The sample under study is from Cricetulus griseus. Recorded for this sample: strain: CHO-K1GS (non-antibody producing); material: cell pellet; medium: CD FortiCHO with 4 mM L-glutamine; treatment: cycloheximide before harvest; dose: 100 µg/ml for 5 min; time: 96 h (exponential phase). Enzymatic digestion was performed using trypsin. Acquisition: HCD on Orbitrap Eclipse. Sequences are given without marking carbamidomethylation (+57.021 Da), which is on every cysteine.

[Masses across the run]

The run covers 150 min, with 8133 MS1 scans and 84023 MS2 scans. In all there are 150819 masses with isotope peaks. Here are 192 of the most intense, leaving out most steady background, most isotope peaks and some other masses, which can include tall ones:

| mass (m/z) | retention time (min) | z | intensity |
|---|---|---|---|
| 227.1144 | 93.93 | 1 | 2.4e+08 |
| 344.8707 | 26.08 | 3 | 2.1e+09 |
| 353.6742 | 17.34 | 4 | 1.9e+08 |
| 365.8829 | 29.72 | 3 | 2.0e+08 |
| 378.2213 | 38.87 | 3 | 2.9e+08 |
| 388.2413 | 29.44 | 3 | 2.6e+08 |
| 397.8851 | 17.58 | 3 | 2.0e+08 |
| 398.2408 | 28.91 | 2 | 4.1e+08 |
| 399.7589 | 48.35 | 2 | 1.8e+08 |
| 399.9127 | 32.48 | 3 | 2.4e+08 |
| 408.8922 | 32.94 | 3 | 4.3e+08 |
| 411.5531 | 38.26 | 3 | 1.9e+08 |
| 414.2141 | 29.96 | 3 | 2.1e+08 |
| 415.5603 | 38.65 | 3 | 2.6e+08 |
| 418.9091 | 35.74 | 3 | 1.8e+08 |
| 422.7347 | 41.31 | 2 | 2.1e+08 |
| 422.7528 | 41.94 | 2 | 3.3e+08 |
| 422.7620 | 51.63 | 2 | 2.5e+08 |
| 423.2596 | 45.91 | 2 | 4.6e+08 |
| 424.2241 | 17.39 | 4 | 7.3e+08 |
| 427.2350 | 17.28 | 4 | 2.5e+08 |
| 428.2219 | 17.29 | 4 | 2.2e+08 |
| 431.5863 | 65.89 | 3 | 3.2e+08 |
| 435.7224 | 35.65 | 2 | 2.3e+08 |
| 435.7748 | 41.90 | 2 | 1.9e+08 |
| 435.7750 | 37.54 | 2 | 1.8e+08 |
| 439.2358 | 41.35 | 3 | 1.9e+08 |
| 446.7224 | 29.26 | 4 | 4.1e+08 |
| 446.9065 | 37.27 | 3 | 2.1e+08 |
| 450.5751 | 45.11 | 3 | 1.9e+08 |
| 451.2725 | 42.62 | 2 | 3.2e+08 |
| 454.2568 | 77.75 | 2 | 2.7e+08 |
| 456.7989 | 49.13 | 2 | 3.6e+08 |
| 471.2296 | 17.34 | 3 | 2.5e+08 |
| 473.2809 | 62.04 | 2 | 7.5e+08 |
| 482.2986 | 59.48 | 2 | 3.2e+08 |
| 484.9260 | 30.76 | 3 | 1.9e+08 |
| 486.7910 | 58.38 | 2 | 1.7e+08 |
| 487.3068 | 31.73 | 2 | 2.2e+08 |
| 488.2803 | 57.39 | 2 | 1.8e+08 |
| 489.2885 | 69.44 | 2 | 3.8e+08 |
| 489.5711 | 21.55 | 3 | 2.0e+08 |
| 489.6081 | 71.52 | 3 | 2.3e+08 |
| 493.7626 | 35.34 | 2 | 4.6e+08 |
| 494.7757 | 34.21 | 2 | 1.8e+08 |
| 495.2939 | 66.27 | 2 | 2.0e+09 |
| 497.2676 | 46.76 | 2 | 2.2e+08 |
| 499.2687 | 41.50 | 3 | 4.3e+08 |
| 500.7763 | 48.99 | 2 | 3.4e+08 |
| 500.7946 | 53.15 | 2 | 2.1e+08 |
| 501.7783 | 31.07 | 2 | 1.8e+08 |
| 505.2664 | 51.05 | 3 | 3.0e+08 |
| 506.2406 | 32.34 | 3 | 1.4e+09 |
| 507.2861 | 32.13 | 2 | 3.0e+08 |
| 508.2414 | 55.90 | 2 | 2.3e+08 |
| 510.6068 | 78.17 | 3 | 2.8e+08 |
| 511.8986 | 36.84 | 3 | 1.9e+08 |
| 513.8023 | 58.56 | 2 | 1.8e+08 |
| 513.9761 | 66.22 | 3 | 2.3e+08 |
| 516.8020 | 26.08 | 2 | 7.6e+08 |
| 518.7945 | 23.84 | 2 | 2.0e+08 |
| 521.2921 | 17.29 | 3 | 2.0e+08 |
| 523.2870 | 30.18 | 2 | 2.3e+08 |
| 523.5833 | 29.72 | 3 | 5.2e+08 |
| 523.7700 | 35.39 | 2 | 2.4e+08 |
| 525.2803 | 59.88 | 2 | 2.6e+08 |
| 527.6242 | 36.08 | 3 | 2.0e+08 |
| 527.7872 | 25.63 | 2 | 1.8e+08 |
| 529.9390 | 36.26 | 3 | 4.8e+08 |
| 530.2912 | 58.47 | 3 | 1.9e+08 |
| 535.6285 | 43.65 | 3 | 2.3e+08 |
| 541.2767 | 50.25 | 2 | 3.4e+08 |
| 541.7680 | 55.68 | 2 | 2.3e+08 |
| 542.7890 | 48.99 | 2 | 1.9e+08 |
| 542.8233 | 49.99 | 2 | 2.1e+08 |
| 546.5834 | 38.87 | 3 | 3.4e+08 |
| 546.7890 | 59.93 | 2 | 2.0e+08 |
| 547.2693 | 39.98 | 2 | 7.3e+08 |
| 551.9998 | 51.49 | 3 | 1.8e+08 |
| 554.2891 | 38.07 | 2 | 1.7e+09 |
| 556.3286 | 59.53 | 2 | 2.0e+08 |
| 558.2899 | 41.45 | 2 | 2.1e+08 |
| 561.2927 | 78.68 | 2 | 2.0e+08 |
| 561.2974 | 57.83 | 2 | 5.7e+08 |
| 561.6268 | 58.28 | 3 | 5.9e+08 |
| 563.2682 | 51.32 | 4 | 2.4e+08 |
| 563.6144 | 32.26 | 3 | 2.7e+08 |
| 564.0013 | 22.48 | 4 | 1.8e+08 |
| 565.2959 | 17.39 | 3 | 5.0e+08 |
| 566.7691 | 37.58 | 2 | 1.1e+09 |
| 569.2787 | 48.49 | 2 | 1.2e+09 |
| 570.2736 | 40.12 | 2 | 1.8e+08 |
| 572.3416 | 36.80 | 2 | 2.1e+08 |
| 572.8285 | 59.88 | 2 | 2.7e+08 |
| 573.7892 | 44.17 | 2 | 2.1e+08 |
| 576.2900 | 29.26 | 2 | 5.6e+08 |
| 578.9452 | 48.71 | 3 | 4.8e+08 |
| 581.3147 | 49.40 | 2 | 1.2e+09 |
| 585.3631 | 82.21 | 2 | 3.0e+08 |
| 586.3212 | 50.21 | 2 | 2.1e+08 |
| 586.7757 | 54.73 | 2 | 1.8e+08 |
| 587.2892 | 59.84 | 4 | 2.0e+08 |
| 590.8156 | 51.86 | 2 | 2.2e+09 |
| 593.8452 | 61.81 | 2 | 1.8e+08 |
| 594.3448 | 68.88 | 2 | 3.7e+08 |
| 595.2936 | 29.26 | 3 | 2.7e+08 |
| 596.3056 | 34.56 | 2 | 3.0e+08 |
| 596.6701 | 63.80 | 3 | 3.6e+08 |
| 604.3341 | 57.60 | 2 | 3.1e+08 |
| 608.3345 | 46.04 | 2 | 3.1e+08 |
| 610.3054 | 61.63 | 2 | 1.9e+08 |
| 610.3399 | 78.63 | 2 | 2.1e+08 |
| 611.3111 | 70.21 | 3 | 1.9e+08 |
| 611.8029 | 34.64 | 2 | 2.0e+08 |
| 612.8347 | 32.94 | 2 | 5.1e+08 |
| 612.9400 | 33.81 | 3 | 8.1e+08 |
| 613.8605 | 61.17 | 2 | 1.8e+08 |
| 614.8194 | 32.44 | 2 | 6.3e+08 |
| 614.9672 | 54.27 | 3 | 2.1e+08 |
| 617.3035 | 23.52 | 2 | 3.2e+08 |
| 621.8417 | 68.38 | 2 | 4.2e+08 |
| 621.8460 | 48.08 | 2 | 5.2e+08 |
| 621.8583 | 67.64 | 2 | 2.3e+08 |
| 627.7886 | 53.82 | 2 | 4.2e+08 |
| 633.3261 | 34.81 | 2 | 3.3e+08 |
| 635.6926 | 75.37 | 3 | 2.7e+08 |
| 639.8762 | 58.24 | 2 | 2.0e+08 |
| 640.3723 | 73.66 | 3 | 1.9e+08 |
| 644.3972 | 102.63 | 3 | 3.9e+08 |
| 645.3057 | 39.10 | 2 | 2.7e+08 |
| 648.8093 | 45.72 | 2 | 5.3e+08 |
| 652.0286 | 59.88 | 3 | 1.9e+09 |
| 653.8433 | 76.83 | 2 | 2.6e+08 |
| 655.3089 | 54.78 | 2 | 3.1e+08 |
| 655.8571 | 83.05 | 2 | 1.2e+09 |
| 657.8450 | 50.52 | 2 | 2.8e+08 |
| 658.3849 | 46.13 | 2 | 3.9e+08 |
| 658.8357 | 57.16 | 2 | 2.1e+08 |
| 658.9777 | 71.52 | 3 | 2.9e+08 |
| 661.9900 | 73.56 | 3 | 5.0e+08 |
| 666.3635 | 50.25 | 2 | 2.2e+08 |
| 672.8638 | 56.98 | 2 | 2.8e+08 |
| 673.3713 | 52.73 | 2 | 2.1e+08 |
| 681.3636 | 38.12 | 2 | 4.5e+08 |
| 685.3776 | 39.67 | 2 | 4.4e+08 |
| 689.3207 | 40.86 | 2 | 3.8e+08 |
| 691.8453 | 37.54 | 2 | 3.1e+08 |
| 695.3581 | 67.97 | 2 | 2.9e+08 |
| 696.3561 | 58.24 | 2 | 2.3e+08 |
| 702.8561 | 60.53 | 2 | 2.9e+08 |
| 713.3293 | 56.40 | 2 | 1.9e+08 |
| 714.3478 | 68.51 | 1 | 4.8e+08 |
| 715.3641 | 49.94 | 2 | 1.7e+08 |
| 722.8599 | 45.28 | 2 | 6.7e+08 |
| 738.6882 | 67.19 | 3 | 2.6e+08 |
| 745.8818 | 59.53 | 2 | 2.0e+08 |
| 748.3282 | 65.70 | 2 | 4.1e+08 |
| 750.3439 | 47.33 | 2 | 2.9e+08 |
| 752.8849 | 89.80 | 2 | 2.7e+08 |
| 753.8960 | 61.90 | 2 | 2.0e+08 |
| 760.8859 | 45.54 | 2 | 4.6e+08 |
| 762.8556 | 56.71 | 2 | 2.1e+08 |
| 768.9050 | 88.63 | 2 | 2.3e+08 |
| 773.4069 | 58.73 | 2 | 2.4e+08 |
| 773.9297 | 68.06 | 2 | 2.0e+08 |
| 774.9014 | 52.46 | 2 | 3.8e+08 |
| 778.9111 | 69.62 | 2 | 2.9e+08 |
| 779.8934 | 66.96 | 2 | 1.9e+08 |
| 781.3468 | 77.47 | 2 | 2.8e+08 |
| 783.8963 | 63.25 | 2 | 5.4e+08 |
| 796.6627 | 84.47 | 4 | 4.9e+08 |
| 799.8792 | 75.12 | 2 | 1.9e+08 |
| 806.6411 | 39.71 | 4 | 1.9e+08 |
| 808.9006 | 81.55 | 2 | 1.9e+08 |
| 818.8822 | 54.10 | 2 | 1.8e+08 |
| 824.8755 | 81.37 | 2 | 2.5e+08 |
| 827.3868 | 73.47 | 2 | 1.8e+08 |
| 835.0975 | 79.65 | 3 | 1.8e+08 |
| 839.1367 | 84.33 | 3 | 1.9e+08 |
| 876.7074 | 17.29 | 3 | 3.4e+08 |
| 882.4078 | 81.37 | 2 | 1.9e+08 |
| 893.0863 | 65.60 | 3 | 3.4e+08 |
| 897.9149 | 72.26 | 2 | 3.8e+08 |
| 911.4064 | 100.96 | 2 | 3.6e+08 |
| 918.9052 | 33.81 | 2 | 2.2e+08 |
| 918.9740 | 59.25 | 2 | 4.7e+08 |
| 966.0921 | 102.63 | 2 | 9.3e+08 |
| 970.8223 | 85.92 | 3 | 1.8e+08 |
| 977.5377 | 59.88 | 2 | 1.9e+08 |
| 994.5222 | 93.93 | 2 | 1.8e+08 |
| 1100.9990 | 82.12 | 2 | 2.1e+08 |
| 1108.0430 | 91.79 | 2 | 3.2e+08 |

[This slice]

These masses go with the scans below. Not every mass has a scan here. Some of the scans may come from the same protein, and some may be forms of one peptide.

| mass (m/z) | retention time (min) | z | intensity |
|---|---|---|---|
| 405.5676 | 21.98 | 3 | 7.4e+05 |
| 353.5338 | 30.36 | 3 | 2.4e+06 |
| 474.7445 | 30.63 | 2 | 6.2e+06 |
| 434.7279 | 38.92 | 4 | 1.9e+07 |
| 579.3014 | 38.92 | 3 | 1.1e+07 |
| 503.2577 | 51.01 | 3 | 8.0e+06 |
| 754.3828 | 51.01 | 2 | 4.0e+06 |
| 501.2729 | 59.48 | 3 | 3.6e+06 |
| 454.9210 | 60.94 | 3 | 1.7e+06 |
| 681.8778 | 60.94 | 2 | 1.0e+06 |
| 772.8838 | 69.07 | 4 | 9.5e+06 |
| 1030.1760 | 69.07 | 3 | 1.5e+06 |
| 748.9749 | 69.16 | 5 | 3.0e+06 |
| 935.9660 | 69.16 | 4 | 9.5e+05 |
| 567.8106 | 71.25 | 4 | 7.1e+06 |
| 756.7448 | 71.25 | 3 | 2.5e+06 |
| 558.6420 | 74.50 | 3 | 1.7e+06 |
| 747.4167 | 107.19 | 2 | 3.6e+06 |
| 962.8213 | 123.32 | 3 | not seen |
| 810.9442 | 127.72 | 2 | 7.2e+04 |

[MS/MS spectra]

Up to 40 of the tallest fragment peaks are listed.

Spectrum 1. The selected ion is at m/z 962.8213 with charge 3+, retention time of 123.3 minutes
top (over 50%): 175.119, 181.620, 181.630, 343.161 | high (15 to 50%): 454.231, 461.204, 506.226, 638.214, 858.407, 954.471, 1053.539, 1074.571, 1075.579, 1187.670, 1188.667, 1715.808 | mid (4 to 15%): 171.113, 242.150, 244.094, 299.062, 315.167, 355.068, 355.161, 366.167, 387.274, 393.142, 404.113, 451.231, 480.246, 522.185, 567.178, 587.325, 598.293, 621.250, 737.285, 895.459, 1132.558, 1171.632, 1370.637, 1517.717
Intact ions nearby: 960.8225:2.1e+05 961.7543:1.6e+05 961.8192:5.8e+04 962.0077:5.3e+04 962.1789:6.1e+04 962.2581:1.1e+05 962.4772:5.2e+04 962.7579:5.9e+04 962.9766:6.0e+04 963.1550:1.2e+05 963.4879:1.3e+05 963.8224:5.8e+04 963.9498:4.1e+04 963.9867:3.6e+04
Fragment matches:
y1 175.119
int. VNE 343.161
y14 1715.808
y7 954.471
int. PTFD 461.204
int. PQEV 454.231
y8 1053.539
y14²⁺ 858.407
b10 1171.632
y4 598.293
y12 1517.717
y3 451.231
int. PQE 355.161
b5-H2O 587.325
b2 242.150
y11 1370.637
y19-H2O²⁺ 1132.558
Sequence: QLISYPQEVIPTFDMAVNEIFFER [90%]

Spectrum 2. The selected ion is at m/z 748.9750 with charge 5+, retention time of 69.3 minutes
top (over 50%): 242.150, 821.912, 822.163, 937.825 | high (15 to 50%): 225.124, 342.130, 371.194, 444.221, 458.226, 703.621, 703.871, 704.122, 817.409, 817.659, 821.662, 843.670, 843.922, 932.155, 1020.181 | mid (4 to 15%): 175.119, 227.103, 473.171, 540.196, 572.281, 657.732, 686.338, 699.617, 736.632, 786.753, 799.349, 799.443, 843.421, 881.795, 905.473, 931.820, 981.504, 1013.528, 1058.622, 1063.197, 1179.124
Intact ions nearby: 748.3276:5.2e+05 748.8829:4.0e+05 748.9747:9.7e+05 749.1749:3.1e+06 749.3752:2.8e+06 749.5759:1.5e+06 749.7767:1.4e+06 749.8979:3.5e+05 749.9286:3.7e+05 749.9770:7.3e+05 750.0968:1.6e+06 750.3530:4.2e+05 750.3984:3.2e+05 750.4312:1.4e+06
Fragment matches:
y26³⁺ 937.825
b2 242.150
int. PED 342.130
b3 371.194
y4 444.221
b2-NH3 225.124
b4 458.226
y21²⁺ 1179.124
y27³⁺ 981.504
y24³⁺ 881.795
int. PEDM 473.171
y25³⁺ 905.473
b7 799.349
y1 175.119
y7 799.443
y5 572.281
Sequence: LQESPEDMPAGQTPHTVVLFAHNDLVDKVQPGDR [90%]

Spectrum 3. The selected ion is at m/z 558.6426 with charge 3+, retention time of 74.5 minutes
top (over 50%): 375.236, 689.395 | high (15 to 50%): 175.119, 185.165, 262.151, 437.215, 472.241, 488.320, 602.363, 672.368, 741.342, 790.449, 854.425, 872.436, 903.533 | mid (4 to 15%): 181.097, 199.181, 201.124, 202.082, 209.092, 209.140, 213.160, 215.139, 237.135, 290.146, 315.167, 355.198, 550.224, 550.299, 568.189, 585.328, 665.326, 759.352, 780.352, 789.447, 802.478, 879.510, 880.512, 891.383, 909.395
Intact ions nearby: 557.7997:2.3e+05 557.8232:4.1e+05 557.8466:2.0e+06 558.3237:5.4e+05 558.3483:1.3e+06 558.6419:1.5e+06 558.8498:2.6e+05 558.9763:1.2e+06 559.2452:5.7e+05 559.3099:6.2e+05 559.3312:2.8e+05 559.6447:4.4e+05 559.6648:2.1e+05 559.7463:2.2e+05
Fragment matches:
y6 689.395
y3 375.236
b8 872.436
y5 602.363
b8-H2O 854.425
int. IKDD 472.241
y4 488.320
b7-H2O 741.342
y6-NH3 672.368
y1 175.119
y2 262.151
y7 802.478
int. SN 202.082
b7 759.352
int. IS 201.124
int. ISN 315.167
Sequence: ESAIKDDLISNIISR [99%]

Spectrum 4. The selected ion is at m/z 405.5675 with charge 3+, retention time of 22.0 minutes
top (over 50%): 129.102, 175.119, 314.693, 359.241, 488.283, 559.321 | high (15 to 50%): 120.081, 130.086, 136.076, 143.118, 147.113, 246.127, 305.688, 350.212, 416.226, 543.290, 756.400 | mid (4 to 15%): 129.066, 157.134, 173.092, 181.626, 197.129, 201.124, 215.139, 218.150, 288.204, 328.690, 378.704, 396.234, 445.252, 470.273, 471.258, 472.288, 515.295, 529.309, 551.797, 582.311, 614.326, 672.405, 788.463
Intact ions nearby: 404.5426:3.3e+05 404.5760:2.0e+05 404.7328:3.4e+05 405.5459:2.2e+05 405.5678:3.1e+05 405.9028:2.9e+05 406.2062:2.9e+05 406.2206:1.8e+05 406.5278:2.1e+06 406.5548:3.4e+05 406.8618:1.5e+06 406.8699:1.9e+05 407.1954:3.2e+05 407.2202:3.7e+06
Fragment matches:
y5 559.321
y4 488.283
y1 175.119
y3 359.241
b4 543.290
y4-NH3 471.258
b3-H2O 396.234
y2 288.204
y6 672.405
y4-H2O 470.273
b5²⁺ 328.690
a4 515.295
Sequence: RKEELAEALR [99%]

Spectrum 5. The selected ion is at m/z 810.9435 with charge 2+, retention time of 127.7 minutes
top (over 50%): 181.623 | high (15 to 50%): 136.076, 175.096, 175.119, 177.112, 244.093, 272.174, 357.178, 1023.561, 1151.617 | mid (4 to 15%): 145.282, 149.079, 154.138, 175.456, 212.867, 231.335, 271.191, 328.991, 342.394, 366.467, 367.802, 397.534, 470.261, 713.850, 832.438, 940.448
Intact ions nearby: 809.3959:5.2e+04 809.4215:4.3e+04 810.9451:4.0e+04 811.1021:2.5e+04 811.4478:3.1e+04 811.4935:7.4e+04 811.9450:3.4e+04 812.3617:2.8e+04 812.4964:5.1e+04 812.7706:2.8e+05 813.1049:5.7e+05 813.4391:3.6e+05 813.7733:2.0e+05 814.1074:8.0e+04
Fragment matches:
y1 175.119
b2 244.093
b3 357.178
y8 1023.561
y9 1151.617
immonium Y 136.076
y2 272.174
b4 470.261
Sequence: S(+27.99)QLLQYVYNLVPR [60%]; or (+27.99)-SQLLQYVYNLVPR [30%]
The fragments leave the site open.

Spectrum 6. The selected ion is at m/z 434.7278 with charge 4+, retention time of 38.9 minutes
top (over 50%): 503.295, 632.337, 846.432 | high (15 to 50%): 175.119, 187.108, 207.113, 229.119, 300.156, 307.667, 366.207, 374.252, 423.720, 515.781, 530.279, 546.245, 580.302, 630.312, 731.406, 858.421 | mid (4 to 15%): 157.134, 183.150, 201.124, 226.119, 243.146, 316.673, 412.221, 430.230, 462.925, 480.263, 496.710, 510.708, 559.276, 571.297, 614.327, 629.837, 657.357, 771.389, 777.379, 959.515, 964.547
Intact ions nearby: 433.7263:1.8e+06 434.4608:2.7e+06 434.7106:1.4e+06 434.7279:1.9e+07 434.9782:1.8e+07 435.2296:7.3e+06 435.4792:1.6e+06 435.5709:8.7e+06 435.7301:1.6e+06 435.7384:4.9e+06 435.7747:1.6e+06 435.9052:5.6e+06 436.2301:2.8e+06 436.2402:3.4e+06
Fragment matches:
y5 632.337
y7 846.432
y4 503.295
y6 731.406
y7²⁺ 423.720
y3 374.252
y6²⁺ 366.207
y14³⁺ 530.279
y1 175.119
int. VE 229.119
a2 207.113
y10²⁺ 580.302
y5-H2O²⁺ 307.667
y9²⁺ 515.781
int. VEA 300.156
y5-H2O 614.327
y11²⁺ 629.837
y8²⁺ 480.263
int. SDKV 430.230
b7 777.379
int. VE-CO 201.124
y12³⁺ 462.925
y4-H2O²⁺ 243.146
y5²⁺ 316.673
y10-H2O²⁺ 571.297
y8 959.515
Sequence: FSDKVEAIDVEEAKR [99%]

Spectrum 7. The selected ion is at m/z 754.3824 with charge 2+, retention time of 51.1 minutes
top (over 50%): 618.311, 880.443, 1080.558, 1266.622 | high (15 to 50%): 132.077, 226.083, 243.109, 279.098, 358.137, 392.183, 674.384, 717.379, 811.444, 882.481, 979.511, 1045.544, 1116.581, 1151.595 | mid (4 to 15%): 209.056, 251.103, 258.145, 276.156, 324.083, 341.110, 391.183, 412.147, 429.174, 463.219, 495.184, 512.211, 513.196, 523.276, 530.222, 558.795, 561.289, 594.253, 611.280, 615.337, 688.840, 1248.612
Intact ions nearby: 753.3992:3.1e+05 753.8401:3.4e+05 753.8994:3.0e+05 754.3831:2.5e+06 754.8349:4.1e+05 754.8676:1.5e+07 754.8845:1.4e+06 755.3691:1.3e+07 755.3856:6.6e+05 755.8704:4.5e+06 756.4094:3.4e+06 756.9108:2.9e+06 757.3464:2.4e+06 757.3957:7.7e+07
Fragment matches:
y7 811.444
y8 882.481
y10 1116.581
b2 279.098
y9 1045.544
b3 392.183
y6 674.384
b4 463.219
y10²⁺ 558.795
a2 251.103
y11²⁺ 615.337
y9²⁺ 523.276
Sequence: DYIAYAHSTITPR [99%]
Further peaks fit a co-eluting peptide: NQDATVYVGGLDEK (2+), giving b2 243.109, y2 276.156, b3 358.137, y3 391.183, b4 429.174, b5 530.222, y5 561.289, y6 618.311, y7 717.379, y8 880.443, y9 979.511, y10 1080.558, y11 1151.595, y12 1266.622

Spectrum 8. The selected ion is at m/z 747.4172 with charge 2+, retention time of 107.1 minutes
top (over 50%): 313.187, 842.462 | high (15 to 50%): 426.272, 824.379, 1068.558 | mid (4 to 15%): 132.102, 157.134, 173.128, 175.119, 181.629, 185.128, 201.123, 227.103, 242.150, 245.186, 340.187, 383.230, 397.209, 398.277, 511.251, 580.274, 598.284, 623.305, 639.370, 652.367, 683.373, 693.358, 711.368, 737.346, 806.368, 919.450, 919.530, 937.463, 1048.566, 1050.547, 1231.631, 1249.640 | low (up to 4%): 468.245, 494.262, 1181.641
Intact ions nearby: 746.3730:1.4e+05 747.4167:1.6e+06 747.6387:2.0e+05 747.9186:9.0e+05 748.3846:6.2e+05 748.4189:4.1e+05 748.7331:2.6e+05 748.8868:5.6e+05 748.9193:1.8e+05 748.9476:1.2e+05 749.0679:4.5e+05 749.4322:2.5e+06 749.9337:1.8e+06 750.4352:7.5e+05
Fragment matches:
b3 313.187
y8 842.462
b4 426.272
y10 1068.558
b2 185.128
b6 652.367
b12 1249.640
b12-H2O 1231.631
int. PGLENS 598.284
int. LQ 242.150
int. EPGL 397.209
int. PGLEN 511.251
y2 245.186
a2 157.134
int. PEPGLE 623.305
a4 398.277
b9 919.530
int. PE 227.103
y10-H2O 1050.547
b10 1048.566
int. SL-CO 173.128
int. SL 201.123
y1 132.102
int. LPE 340.187
int. PEPGL 494.262
int. QLPE 468.245
y11 1181.641
Sequence: ALQLPEPGLENSLI [99%]

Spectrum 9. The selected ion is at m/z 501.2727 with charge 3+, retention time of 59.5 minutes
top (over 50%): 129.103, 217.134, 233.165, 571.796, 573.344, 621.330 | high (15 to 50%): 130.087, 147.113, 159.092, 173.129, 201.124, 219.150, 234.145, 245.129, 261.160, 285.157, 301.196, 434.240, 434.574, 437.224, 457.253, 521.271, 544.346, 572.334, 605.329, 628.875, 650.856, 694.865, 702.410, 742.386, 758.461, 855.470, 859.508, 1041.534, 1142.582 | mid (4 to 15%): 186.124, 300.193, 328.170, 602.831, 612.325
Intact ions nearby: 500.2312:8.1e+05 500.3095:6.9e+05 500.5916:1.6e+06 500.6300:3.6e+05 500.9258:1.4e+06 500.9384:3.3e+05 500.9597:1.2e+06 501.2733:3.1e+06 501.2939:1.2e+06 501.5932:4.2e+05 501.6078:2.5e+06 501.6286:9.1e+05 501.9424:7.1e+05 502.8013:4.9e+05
Fragment matches:
a2 233.165
y12²⁺ 621.330
y11²⁺ 571.796
y1-H2O 129.103
y7 742.386
int. VT-CO 173.129
y1 147.113
b2 261.160
y13²⁺ 694.865
y6 605.329
y1-NH3 130.087
int. GNL 285.157
int. VT 201.124
b10²⁺ 521.271
y11 1142.582
y8 855.470
y2 234.145
b10 1041.534
y12-H2O²⁺ 612.325
Sequence: LFVTDALHSGNLSK [99%]

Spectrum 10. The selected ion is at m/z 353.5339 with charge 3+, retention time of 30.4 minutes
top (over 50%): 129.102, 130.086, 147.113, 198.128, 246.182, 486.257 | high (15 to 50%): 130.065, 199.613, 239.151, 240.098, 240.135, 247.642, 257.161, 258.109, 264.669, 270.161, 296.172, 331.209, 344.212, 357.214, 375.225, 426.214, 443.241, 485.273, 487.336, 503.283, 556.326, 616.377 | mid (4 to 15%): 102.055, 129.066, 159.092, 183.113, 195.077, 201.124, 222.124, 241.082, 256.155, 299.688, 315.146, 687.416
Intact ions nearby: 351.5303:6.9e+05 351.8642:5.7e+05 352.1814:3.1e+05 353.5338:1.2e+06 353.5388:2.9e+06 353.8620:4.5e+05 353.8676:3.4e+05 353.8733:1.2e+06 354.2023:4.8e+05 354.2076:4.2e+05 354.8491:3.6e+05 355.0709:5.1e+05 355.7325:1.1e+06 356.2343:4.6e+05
Fragment matches:
y1-H2O 129.102
y1 147.113
y1-NH3 130.086
y4 487.336
y5 616.377
y6²⁺ 344.212
y6 687.416
b2-H2O 241.082
y5-H2O²⁺ 299.688
a1 102.055
Sequence: EELAEALRK [99%]
Further peaks fit a co-eluting peptide: KQWLQEVK (3+), giving y2 246.182, b2 257.161, y3 375.225, b3 443.241, y4 503.283, b4 556.326

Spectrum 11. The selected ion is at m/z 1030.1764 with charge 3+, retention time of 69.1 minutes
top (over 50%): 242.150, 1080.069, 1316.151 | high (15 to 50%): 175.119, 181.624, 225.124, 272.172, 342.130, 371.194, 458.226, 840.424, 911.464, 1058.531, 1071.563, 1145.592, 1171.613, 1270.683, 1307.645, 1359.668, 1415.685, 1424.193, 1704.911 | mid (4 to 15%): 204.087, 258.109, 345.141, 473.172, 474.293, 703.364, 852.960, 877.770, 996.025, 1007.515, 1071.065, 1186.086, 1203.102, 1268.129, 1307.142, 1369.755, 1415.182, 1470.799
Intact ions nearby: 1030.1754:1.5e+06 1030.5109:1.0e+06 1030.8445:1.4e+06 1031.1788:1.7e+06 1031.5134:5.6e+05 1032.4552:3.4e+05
Against scan 2, this peptide measures about 652.33 Da lighter. Recurring here: that scan's b2, b3 and b4. Shifted by that mass, divided by the ion's charge: scan 2's y21²⁺ to 852.960 (y15²⁺ here).
Fragment matches:
y20²⁺ 1080.069
b2 242.150
y24²⁺ 1316.151
b3 371.194
int. PED 342.130
b2-NH3 225.124
y21²⁺ 1145.592
y15 1704.911
y26-NH3²⁺ 1415.685
b4 458.226
y9 1058.531
y11 1270.683
y7 840.424
y25²⁺ 1359.668
y24-NH3²⁺ 1307.645
y10 1171.613
y20-NH3²⁺ 1071.563
y8 911.464
y26²⁺ 1424.193
y6 703.364
int. QES 345.141
y22²⁺ 1203.102
y4 474.293
int. PEDM 473.172
int. QE 258.109
y18²⁺ 996.025
y15²⁺ 852.960
y20-H2O²⁺ 1071.065
y26-H2O²⁺ 1415.182
y13 1470.799
y24-H2O²⁺ 1307.142
y12 1369.755
Sequence: LQESPEDMPAGQTPHTVVLFAHNDLVDK [99%]

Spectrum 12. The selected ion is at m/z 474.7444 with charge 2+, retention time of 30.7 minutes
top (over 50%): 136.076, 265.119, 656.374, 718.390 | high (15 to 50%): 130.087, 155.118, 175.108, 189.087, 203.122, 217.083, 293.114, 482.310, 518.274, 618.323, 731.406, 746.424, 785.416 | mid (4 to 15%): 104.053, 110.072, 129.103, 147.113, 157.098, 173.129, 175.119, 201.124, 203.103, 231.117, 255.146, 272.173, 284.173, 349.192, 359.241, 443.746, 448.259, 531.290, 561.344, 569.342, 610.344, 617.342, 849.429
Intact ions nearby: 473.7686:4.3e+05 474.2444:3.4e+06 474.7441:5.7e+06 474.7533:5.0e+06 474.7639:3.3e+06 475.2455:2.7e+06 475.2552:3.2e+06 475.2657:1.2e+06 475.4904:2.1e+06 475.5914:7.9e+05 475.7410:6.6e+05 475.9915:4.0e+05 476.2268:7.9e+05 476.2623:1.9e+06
Fragment matches:
y6 656.374
immonium Y 136.076
a2 265.119
y4 482.310
b2 293.114
y7 785.416
y5 569.342
y1 175.119
y2 272.173
y2-NH3 255.146
Sequence: YESSPLPR [99%]
Further peaks fit a co-eluting peptide: VMTVSFHK (2+), giving y1 147.113, b2 231.117, y2 284.173, y4 518.274, y5 617.342, y6 718.390, y7 849.429

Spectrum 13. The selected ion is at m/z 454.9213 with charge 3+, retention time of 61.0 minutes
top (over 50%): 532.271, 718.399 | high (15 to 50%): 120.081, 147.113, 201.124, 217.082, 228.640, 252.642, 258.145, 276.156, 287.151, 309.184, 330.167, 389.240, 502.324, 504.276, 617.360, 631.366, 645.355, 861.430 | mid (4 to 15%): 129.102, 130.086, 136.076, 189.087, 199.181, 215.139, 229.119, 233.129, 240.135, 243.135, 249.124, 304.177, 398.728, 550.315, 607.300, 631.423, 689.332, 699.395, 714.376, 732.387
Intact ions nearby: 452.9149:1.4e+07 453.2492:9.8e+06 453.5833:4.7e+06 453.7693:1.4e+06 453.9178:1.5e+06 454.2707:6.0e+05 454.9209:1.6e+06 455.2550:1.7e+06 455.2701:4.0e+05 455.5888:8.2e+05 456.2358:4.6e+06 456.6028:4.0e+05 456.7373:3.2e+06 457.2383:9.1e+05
Fragment matches:
b4 532.271
y6 718.399
immonium F 120.081
y4 502.324
int. IS 201.124
y3 389.240
b5 645.355
a4 504.276
y2 276.156
a5 617.360
y2-H2O 258.145
int. ISE 330.167
int. SE 217.082
y5 631.366
y1 147.113
b2-NH3 287.151
b7 861.430
y1-H2O 129.102
b2 304.177
int. EI 243.135
int. SE-CO 189.087
y1-NH3 130.086
b6-H2O 714.376
b6 732.387
int. EI-CO 215.139
Sequence: FRPMISEIIEK [99%]

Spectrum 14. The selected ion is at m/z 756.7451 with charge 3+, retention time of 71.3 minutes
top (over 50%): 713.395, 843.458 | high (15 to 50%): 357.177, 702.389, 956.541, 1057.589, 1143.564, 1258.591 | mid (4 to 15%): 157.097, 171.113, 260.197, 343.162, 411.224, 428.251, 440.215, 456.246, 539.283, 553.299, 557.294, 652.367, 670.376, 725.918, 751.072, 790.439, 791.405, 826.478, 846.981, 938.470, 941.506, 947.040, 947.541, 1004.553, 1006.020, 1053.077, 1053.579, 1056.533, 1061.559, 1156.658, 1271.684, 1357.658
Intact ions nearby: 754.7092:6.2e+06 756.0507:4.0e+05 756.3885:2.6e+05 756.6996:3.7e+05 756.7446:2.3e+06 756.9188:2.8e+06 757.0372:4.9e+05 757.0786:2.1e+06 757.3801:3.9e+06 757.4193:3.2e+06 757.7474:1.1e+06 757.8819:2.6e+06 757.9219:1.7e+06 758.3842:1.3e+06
Fragment matches:
y18³⁺ 702.389
y14²⁺ 846.981
y17²⁺ 1004.553
y4-NH3 428.251
y12²⁺ 725.918
y16²⁺+i 947.541
y18²⁺+i 1053.579
y13²⁺ 790.439
precursor-NH3³⁺ 751.072
y16²⁺ 947.040
y2 260.197
b18²⁺ 1061.559
y18²⁺ 1053.077
Sequence: YPDSILEHQIQVRPFNALK [90%]
Further peaks fit a co-eluting peptide: LGADVTLPSVQGDLK (2+), giving b2 171.113, b4 357.177, b5 456.246, b6 557.294, b7 670.376, y8 843.458, y9 956.541, y10 1057.589, y11 1156.658, y12 1271.684

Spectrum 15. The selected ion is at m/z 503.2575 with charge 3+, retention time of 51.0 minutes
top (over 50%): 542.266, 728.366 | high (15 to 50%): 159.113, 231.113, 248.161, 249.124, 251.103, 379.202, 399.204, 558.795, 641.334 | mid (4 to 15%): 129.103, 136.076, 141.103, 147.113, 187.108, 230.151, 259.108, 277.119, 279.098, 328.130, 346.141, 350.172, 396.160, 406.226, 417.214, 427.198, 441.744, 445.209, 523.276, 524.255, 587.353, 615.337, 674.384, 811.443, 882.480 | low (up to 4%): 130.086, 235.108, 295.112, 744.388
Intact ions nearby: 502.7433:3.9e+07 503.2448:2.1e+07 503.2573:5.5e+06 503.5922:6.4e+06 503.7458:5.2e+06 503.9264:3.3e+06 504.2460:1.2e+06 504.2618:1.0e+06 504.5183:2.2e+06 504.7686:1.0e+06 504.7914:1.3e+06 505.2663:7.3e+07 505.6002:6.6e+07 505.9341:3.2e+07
The same neutral mass as scan 7, in a different charge state and at about the same time. The peaks in common include that scan's b2, y6, y7, y8, y9²⁺, y10²⁺ and y11²⁺.
Fragment matches:
a2 251.103
y10²⁺ 558.795
y6 674.384
y11²⁺ 615.337
immonium Y 136.076
y7²⁺ 406.226
b4-H2O 445.209
b2 279.098
y9²⁺ 523.276
y7 811.443
y8²⁺ 441.744
y8 882.480
y5 587.353
Sequence: DYIAYAHSTITPR [99%]
Further peaks fit a co-eluting peptide: EFSVYMTK (2+), giving y1 147.113, y2 248.161, b2 277.119, y3 379.202, y4 542.266, y5 641.334, y6 728.366

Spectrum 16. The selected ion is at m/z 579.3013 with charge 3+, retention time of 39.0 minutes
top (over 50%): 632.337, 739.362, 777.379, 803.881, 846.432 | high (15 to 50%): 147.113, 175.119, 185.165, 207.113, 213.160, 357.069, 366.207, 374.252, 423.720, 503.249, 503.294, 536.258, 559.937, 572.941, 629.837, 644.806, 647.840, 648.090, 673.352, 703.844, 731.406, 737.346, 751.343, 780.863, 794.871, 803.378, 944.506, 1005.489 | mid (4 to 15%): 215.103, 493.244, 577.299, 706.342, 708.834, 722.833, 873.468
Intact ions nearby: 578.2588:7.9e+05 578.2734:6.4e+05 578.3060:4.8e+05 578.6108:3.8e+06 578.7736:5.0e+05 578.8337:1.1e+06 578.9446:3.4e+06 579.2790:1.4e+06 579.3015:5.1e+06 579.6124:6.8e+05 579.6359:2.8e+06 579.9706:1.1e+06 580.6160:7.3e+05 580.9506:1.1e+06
Same neutral mass as scan 6, in a different charge state and at about the same time. Recurring here: that scan's y3, y4, y5, y6, y6²⁺, y7, y7²⁺ and y11²⁺.
Fragment matches:
y5 632.337
y7 846.432
b7 777.379
b9 1005.489
y4 503.294
y6 731.406
y6²⁺ 366.207
y1 175.119
b9²⁺ 503.249
y3 374.252
y7²⁺ 423.720
a2 207.113
y11²⁺ 629.837
b6 706.342
b5 577.299
int. DV 215.103
b13-NH3²⁺ 708.834
Sequence: FSDKVEAIDVEEAKR [99%]

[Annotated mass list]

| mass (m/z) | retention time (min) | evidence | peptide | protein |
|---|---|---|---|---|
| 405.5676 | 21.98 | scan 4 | RKEELAEALR | Mcm4 |
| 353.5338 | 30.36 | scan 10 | EELAEALRK | Mcm4 |
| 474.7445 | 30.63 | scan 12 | YESSPLPR | Transmembrane protein 126A (A0A061IB23) |
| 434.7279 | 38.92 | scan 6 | FSDKVEAIDVEEAKR | Mcm4 |
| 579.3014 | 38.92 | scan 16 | FSDKVEAIDVEEAKR | Mcm4 |
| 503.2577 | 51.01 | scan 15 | DYIAYAHSTITPR | Mcm4 |
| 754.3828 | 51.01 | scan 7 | DYIAYAHSTITPR | Mcm4 |
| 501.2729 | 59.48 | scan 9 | LFVTDALHSGNLSK | Transmembrane protein 126A (A0A061IB23) |
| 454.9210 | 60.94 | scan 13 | FRPMISEIIEK | Transmembrane protein 126A (A0A061IB23) |
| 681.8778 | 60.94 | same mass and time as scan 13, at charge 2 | FRPMISEIIEK | Transmembrane protein 126A (A0A061IB23) |
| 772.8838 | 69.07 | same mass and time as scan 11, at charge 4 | LQESPEDMPAGQTPHTVVLFAHNDLVDK | Mcm4 |
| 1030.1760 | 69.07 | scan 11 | LQESPEDMPAGQTPHTVVLFAHNDLVDK | Mcm4 |
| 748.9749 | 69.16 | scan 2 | LQESPEDMPAGQTPHTVVLFAHNDLVDKVQPGDR | Mcm4 |
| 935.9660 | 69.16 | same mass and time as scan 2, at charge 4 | LQESPEDMPAGQTPHTVVLFAHNDLVDKVQPGDR | Mcm4 |
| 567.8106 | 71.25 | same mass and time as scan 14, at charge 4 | YPDSILEHQIQVRPFNALK | Mcm4 |
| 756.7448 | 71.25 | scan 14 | YPDSILEHQIQVRPFNALK | Mcm4 |
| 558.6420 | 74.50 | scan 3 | ESAIKDDLISNIISR | Transmembrane protein 126A (A0A061IB23) |
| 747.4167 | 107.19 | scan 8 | ALQLPEPGLENSLI | Transmembrane protein 126A (A0A061IB23) |
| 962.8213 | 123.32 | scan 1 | QLISYPQEVIPTFDMAVNEIFFER | Mcm4 |
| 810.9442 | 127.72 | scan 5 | S(+27.99)QLLQYVYNLVPR (site uncertain) | Mcm4 |

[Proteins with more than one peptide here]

- Scans 1, 2, 4, 5, 6, 7, 10, 11, 14, 15 and 16: 9 peptides of DNA replication licensing factor MCM4 (Mcm4, G3I2I1). These scans cover residues 224-266, 353-386, 516-528, 688-700, 748-762 and 796-806 of its 862 residues.
- Scans 3, 8, 9, 12 and 13: 5 peptides of Transmembrane protein 126A (H671_3g9106, A0A061IB23). These scans cover residues 48-58, 122-135, 176-190, 304-311 and 355-368 of its 368 residues.